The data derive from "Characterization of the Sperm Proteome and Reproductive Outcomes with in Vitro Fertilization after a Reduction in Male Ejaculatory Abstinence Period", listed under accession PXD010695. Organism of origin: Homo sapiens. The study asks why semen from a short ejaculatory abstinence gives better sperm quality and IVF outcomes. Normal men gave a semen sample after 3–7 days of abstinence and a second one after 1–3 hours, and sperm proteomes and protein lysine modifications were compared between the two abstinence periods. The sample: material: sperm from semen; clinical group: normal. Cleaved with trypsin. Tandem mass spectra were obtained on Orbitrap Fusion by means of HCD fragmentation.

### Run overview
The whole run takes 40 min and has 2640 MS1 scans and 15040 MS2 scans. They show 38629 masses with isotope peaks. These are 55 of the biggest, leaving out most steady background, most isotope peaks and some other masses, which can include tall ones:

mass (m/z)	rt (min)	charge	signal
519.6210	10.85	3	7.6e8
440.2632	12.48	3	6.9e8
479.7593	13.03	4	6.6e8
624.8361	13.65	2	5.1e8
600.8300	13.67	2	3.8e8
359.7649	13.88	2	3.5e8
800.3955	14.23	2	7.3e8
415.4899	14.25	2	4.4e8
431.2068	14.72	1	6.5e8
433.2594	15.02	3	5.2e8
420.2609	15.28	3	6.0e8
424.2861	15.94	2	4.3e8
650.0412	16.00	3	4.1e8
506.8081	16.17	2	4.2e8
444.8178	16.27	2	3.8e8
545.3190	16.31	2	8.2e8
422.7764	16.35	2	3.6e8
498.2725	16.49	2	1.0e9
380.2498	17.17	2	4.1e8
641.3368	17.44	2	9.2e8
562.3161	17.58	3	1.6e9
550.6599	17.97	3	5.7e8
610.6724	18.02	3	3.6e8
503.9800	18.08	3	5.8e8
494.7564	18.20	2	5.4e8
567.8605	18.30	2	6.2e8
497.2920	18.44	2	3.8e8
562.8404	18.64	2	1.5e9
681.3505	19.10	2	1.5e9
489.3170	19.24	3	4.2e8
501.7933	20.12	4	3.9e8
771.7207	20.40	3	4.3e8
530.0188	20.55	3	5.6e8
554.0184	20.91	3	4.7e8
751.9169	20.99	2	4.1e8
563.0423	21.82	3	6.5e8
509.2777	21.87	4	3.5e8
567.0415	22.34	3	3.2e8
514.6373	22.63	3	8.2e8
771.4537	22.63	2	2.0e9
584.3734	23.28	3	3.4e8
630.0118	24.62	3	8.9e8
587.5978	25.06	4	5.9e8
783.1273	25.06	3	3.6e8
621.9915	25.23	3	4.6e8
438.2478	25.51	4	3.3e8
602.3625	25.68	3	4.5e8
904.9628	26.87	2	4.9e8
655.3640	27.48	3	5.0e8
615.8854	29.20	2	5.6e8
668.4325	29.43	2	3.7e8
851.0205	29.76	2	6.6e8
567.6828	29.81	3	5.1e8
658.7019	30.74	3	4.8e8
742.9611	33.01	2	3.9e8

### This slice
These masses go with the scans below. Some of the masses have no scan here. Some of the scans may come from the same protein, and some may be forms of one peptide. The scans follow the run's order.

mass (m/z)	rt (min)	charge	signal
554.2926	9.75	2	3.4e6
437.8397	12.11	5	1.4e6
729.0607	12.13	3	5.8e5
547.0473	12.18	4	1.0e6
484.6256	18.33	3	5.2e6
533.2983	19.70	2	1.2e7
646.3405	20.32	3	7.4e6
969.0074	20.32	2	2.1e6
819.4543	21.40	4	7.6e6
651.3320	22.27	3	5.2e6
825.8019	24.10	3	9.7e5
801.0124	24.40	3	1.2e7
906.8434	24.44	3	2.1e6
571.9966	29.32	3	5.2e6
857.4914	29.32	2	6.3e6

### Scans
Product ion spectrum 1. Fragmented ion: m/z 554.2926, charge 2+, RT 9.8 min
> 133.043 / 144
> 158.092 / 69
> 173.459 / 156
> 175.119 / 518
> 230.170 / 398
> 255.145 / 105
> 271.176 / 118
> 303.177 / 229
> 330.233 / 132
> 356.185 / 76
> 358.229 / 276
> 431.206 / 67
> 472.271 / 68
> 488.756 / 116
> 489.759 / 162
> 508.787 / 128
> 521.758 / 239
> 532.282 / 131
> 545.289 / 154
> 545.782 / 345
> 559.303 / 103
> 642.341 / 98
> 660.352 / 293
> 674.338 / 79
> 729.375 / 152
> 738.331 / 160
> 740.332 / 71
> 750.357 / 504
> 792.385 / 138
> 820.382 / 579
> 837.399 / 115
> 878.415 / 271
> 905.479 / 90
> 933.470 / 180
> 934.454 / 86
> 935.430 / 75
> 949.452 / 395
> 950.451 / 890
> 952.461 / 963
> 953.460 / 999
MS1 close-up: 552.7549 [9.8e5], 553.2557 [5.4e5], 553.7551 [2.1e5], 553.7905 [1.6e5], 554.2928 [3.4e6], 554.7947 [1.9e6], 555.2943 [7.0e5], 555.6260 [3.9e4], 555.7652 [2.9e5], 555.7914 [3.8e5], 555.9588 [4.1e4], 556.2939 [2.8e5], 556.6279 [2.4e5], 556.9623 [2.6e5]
Peptide candidates:
1. (tmt)-QGGSTC(cam)IR, very strong, 99%
Protein: Dynein axonemal heavy chain 7 (DNAH7, Q8WXX0)
Ions assigned: 133.043 imm C(cam), 158.092 y1-NH3+, 175.119 y1+, 230.170 whole tag, 271.176 y2-NH3+, 330.233 a1+, 358.229 b1+, 431.206 y3-NH3+, 472.271 b3+, 545.289 precursor-H2O++, 545.782 precursor-NH3++, 559.303 b4+, 642.341 b5-H2O+, 660.352 b5+, 750.357 y7+, 792.385 a6+, 820.382 b6+, 933.470 b7+

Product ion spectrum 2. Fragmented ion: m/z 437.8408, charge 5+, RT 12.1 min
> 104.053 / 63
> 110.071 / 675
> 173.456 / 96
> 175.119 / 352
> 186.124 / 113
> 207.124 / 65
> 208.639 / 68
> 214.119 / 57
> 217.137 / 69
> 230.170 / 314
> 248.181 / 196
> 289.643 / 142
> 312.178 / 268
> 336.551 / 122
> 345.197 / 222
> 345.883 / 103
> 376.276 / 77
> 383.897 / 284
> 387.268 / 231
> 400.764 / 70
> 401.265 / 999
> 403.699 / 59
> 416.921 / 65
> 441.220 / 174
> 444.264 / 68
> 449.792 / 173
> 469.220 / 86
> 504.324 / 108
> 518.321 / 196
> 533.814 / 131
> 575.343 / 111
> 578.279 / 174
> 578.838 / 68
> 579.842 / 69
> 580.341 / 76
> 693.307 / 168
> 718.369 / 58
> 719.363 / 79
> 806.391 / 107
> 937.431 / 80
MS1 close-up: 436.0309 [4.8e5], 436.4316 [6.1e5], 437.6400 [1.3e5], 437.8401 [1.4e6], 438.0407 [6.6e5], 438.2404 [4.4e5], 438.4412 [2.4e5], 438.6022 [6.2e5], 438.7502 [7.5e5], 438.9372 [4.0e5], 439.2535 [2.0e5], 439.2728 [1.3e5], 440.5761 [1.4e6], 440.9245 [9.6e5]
Peptide candidates:
1. (tmt)-DVK(tmt)PHNVMIDHEHR, very strong, 99%
Protein: Casein kinase II subunit alpha (CSNK2A1, P68400) (or a close relative)
Ions assigned: 104.053 imm M, 110.071 imm H, 175.119 y1+, 186.124 int NV-CO, 214.119 int NV, 230.170 whole tag, 289.643 y4++, 312.178 y2+, 345.197 b1+, 345.883 b5+++, 383.897 b6+++, 401.265 b3++, 403.699 y6++, 416.921 b7+++, 441.220 y3+, 444.264 b2+, 449.792 b4++, 469.220 y7++, 518.321 b5++, 575.343 b6++, 578.279 y4+, 693.307 y5+, 806.391 y6+, 937.431 y7+

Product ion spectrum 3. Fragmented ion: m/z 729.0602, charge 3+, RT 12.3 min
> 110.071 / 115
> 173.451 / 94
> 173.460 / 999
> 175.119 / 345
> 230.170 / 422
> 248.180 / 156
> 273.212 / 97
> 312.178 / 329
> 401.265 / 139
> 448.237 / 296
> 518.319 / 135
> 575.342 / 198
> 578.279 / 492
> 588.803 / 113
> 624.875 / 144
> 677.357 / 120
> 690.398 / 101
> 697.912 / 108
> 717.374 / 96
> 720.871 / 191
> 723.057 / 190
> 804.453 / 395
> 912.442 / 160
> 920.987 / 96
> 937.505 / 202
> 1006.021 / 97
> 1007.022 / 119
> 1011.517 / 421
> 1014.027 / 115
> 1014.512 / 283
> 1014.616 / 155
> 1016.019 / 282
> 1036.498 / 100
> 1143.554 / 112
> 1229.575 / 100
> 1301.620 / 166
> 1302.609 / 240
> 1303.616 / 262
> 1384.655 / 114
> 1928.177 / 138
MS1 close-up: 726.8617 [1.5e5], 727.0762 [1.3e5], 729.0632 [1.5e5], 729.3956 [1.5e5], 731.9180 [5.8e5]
Same neutral mass as scan 2, at another charge and at about the same time. Recurring here: that scan's b3++, b5++, b6++, y1+, y2+ and y4+.
Peptide candidates:
1. (tmt)-DVK(tmt)PHNVMIDHEHR, very strong, 99%
Protein: Casein kinase II subunit alpha (CSNK2A1, P68400) (or a close relative)
Ions assigned: 110.071 imm H, 175.119 y1+, 230.170 whole tag, 312.178 y2+, 401.265 b3++, 518.319 b5++, 575.342 b6++, 578.279 y4+, 624.875 b7++, 690.398 b8++, 723.057 precursor-H2O+++, 804.453 b10++, 920.987 y13++, 937.505 b12++, 1036.498 y8+, 1384.655 y11+

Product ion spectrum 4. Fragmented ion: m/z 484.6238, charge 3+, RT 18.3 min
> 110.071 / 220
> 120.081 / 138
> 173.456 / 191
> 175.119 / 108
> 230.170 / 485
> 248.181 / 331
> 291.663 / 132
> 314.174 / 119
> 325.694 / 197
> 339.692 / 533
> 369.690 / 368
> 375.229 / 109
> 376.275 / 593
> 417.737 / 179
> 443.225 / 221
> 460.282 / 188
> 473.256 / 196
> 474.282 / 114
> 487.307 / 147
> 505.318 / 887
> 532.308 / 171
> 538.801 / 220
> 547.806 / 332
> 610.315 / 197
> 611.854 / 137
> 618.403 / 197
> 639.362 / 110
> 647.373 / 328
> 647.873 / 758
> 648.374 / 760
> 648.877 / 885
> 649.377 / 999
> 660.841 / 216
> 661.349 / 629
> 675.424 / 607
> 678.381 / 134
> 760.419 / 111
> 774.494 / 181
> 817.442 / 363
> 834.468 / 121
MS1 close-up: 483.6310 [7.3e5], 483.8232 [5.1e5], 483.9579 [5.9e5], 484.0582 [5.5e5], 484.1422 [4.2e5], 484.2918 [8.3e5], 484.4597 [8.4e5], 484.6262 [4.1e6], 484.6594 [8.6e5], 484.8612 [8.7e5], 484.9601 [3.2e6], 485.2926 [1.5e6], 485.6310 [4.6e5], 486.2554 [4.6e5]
Peptide candidates:
1. (tmt)-RYEVGLEK(tmt), very strong, 99%
Protein: Dynein axonemal heavy chain 7 (DNAH7, Q8WXX0)
Ions assigned: 230.170 whole tag, 339.692 b3++, 376.275 y1+, 417.737 b5++, 474.282 b6++, 487.307 y2-H2O+, 505.318 y2+, 532.308 b2-NH3+, 538.801 b7++, 618.403 y3+, 661.349 b3-NH3+, 675.424 y4+, 678.381 b3+, 760.419 b4-NH3+, 774.494 y5+, 817.442 b5-NH3+, 834.468 b5+

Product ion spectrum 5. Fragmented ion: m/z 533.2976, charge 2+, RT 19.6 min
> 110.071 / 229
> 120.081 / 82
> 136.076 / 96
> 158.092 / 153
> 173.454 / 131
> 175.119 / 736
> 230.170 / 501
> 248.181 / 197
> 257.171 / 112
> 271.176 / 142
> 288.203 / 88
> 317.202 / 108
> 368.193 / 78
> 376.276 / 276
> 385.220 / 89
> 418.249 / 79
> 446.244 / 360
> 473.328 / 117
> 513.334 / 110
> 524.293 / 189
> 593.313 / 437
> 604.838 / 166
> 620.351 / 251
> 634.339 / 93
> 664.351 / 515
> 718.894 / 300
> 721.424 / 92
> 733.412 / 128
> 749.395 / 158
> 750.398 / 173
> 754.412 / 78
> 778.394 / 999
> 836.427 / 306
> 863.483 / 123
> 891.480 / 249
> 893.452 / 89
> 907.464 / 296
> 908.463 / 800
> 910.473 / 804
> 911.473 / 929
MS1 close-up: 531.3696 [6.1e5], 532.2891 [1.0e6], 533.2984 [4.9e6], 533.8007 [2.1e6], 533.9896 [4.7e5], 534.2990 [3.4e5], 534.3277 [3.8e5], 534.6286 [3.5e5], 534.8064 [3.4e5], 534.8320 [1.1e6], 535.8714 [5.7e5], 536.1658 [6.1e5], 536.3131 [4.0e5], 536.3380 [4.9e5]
Peptide candidates:
1. (tmt)-SEFANLR, very strong, 99%
Protein: Coiled-coil domain-containing protein 90B, mitochondrial (CCDC90B, Q9GZT6)
Ions assigned: 120.081 imm F, 158.092 y1-NH3+, 175.119 y1+, 230.170 whole tag, 271.176 y2-NH3+, 288.203 y2+, 317.202 b1+, 385.220 y3-NH3+, 418.249 a2+, 446.244 b2+, 524.293 precursor-H2O++, 593.313 b3+, 620.351 y5+, 664.351 b4+, 749.395 y6+, 750.398 a5+, 778.394 b5+, 863.483 a6+, 891.480 b6+

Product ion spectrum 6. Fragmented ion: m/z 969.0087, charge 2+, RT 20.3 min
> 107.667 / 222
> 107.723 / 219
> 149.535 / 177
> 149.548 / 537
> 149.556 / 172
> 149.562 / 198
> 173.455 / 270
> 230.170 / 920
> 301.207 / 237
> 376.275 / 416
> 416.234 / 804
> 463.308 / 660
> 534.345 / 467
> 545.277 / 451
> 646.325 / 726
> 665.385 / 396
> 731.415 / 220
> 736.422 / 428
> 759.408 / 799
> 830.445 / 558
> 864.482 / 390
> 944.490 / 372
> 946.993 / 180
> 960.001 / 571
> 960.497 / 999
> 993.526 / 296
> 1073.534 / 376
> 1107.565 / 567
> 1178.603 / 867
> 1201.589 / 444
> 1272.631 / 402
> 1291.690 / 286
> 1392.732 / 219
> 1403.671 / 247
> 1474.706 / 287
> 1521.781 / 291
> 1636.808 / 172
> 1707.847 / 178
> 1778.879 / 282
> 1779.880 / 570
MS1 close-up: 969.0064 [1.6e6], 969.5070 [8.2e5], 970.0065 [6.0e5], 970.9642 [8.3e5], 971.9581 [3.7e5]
Peptide candidates:
1. (tmt)-ADETIANEQAMASK(tmt), very strong, 99%
Protein: Dynein axonemal heavy chain 7 (DNAH7, Q8WXX0)
Ions assigned: 230.170 whole tag, 301.207 b1+, 376.275 y1+, 416.234 b2+, 463.308 y2+, 534.345 y3+, 545.277 b3+, 646.325 b4+, 665.385 y4+, 731.415 a5+, 736.422 y5+, 759.408 b5+, 830.445 b6+, 864.482 y6+, 944.490 b7+, 960.001 precursor-H2O++, 960.497 precursor-NH3++, 993.526 y7+, 1073.534 b8+, 1107.565 y8+, 1178.603 y9+, 1201.589 b9+, 1272.631 b10+, 1291.690 y10+, 1392.732 y11+, 1403.671 b11+, 1474.706 b12+, 1521.781 y12+, 1636.808 y13+

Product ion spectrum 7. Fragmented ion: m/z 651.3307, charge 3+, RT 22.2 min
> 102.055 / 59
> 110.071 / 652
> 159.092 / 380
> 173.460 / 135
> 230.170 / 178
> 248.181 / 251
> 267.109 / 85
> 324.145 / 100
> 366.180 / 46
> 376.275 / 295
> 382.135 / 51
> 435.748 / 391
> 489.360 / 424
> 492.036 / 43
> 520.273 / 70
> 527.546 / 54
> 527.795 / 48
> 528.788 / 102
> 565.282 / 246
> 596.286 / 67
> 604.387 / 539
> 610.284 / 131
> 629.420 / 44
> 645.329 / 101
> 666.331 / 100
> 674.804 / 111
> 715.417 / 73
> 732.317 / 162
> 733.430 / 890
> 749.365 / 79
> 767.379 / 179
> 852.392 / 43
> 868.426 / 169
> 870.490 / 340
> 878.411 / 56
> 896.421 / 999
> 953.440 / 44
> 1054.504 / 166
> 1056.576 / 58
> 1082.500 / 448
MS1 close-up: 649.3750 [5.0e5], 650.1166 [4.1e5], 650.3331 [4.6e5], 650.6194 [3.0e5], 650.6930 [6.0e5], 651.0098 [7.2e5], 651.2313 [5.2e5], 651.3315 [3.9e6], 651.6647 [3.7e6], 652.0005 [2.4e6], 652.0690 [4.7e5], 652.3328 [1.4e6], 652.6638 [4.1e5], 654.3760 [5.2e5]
Peptide candidates:
1. (tmt)-GYDTTEWHEDLK(tmt), very strong, 99%
Protein: Dynein axonemal heavy chain 7 (DNAH7, Q8WXX0)
Ions assigned: 102.055 imm E, 110.071 imm H, 159.092 imm W, 230.170 whole tag, 267.109 int HE, 324.145 int WH, 376.275 y1+, 382.135 int HED, 435.748 y5++, 489.360 y2+, 520.273 y6-NH3++, 528.788 y6++, 565.282 b3+, 604.387 y3+, 610.284 b8++, 645.329 precursor-H2O+++, 666.331 b4+, 674.804 b9++, 715.417 y4-H2O+, 732.317 b10++, 733.430 y4+, 749.365 b5-H2O+, 767.379 b5+, 868.426 a6+, 870.490 y5+, 878.411 b6-H2O+, 896.421 b6+, 1054.504 a7+, 1056.576 y6+, 1082.500 b7+

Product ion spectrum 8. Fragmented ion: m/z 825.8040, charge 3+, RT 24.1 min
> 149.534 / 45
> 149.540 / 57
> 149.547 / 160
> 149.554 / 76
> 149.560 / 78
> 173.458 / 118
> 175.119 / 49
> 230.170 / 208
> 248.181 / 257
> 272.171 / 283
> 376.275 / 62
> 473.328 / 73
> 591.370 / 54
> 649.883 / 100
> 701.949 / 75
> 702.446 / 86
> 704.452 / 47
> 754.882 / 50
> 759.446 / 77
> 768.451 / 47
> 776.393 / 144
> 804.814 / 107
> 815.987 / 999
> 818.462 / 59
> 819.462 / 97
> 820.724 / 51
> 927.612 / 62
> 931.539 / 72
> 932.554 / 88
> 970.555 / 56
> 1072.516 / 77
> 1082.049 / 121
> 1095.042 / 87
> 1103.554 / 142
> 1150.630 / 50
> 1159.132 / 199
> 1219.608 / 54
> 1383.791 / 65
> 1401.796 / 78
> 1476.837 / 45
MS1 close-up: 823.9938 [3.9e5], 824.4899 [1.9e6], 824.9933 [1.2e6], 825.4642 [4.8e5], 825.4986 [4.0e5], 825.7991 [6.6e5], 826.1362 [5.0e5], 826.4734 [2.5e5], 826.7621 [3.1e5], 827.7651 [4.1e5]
Peptide candidates:
1. (tmt)-NYTSVYDK(tmt)NNLLTNK(tmt) selected as M+1, moderate, 70%
Protein: Guanine deaminase (GDA, Q9Y2T3), if the peptide is right
Ions assigned: 230.170 whole tag, 376.275 y1+, 591.370 y3+, 701.949 y8++, 702.446 y8++ isotope, 704.452 y4+, 759.446 y9++, 819.462 precursor-H2O+++, 1072.516 b7+

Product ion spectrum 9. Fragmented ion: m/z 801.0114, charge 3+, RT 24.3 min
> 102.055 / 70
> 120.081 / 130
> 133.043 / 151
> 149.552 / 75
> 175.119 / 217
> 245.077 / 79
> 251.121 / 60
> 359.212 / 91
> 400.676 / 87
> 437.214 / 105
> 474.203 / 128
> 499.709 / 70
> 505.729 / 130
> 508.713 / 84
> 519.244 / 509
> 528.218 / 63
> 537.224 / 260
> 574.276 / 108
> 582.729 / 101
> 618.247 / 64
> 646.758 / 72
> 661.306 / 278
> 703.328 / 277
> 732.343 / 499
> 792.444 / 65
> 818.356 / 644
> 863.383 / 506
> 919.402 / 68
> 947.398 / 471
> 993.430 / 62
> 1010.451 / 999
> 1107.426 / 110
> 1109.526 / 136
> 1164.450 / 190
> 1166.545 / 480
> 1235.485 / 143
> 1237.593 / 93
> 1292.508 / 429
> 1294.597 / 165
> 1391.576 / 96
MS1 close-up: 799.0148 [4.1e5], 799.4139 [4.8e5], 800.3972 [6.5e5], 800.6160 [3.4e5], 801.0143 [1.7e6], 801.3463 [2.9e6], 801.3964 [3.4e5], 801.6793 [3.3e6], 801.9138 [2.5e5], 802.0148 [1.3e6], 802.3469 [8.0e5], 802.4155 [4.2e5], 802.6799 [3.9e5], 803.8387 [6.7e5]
Peptide candidates:
1. (tmt)-EC(cam)PSDEC(cam)GAGVFMASHFDR, very strong, 99%
Protein: Ubiquitin-ribosomal protein eS31 fusion protein (RPS27A, P62979)
Ions assigned: 102.055 imm E, 120.081 imm F, 133.043 imm C(cam), 175.119 y1+, 245.077 int DE, 359.212 b1+, 437.214 y3+, 505.729 y8++, 519.244 b2+, 574.276 y4+, 661.306 y5+, 703.328 b4+, 732.343 y6+, 818.356 b5+, 863.383 y7+, 919.402 a6+, 947.398 b6+, 993.430 y8-NH3+, 1010.451 y8+, 1107.426 b7+, 1109.526 y9+, 1164.450 b8+, 1166.545 y10+, 1235.485 b9+, 1292.508 b10+, 1294.597 y12+, 1391.576 b11+

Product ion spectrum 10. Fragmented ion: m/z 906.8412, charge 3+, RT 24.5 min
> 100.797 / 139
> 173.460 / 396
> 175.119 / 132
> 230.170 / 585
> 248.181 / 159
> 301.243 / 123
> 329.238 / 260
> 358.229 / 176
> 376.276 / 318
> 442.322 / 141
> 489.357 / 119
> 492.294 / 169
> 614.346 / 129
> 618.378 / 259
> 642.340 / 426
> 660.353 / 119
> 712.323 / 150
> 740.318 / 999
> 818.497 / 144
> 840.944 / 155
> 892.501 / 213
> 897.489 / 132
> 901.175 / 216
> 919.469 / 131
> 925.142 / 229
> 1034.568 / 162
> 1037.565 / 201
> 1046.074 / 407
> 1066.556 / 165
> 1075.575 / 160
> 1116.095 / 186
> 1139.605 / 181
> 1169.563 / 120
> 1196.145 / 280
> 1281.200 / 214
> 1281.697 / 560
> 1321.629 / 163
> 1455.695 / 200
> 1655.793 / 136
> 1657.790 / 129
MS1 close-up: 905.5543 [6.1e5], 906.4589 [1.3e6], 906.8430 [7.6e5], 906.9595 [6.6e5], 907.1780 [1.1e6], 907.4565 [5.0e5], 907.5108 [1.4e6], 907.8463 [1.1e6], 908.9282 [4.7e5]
Peptide candidates:
1. (tmt)-VIQGVC(cam)LSRPETTETTEVIK(tmt), weak, 60%
Protein: Dynein axonemal heavy chain 7 (DNAH7, Q8WXX0), if the peptide is right
Ions assigned: 230.170 whole tag, 301.243 a1+, 329.238 b1+, 376.276 y1+, 442.322 b2+, 489.357 y2+, 901.175 precursor-NH3+++, 1037.565 y16-H2O++, 1066.556 y17-NH3++

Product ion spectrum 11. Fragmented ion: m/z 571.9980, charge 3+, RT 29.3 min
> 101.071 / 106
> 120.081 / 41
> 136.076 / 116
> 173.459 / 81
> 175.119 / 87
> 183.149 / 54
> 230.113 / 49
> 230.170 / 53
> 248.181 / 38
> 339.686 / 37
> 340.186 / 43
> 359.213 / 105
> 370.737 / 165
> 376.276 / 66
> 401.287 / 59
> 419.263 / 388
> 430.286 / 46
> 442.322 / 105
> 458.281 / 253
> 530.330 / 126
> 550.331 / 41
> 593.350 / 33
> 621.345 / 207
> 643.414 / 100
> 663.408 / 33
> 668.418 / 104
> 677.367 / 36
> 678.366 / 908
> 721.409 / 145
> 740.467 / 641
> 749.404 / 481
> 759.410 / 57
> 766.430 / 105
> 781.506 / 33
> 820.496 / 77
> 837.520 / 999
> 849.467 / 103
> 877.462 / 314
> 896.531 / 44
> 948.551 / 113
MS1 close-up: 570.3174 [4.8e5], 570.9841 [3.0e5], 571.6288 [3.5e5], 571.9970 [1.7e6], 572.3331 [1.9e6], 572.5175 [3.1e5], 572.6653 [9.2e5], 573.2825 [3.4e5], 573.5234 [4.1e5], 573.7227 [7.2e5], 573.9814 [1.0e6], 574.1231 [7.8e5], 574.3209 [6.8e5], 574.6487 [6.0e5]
Peptide candidates:
1. (tmt)-EVYGAQPPIELLR, very strong, 99%
Protein: Dynein axonemal heavy chain 7 (DNAH7, Q8WXX0) (or a close relative)
Ions assigned: 101.071 imm Q, 136.076 imm Y, 175.119 y1+, 230.170 whole tag, 340.186 int PIE, 359.213 b1+, 370.737 y6++, 401.287 y3+, 419.263 y7++, 430.286 a2+, 458.281 b2+, 530.330 y4+, 593.350 a3+, 621.345 b3+, 643.414 y5+, 663.408 int PPIELL, 678.366 b4+, 721.409 a5+, 740.467 y6+, 749.404 b5+, 820.496 y7-NH3+, 837.520 y7+, 849.467 a6+, 877.462 b6+, 948.551 y8-NH3+

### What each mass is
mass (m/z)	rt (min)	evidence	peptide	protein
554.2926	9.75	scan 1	(tmt)-QGGSTC(cam)IR	DNAH7
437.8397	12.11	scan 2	(tmt)-DVK(tmt)PHNVMIDHEHR	CSNK2A1 (or a close relative)
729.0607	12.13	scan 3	(tmt)-DVK(tmt)PHNVMIDHEHR	CSNK2A1 (or a close relative)
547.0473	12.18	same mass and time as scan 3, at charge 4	(tmt)-DVK(tmt)PHNVMIDHEHR	CSNK2A1 (or a close relative)
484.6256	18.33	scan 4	(tmt)-RYEVGLEK(tmt)	DNAH7
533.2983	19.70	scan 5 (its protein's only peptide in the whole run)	(tmt)-SEFANLR	CCDC90B (rests on one peptide)
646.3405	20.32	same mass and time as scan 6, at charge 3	(tmt)-ADETIANEQAMASK(tmt)	DNAH7
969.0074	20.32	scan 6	(tmt)-ADETIANEQAMASK(tmt)	DNAH7
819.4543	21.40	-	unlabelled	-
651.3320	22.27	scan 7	(tmt)-GYDTTEWHEDLK(tmt)	DNAH7
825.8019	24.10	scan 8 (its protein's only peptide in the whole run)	(tmt)-NYTSVYDK(tmt)NNLLTNK(tmt) selected as M+1 (uncertain)	GDA, if the peptide is right (rests on one peptide)
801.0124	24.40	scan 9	(tmt)-EC(cam)PSDEC(cam)GAGVFMASHFDR	RPS27A
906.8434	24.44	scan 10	(tmt)-VIQGVC(cam)LSRPETTETTEVIK(tmt) (uncertain)	DNAH7, if the peptide is right
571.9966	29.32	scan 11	(tmt)-EVYGAQPPIELLR	DNAH7 (or a close relative)
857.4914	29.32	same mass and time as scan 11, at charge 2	(tmt)-EVYGAQPPIELLR	DNAH7 (or a close relative)

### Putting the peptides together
- Scans 1, 4, 6, 7 and 11: 5 peptides of Dynein axonemal heavy chain 7 (DNAH7, Q8WXX0). These scans cover residues 2052-2064, 2370-2381, 2587-2594, 2646-2659 and 3058-3065 of its 4024 residues. 1 of the peptides could also come from a close relative. Scan 10 may belong here too.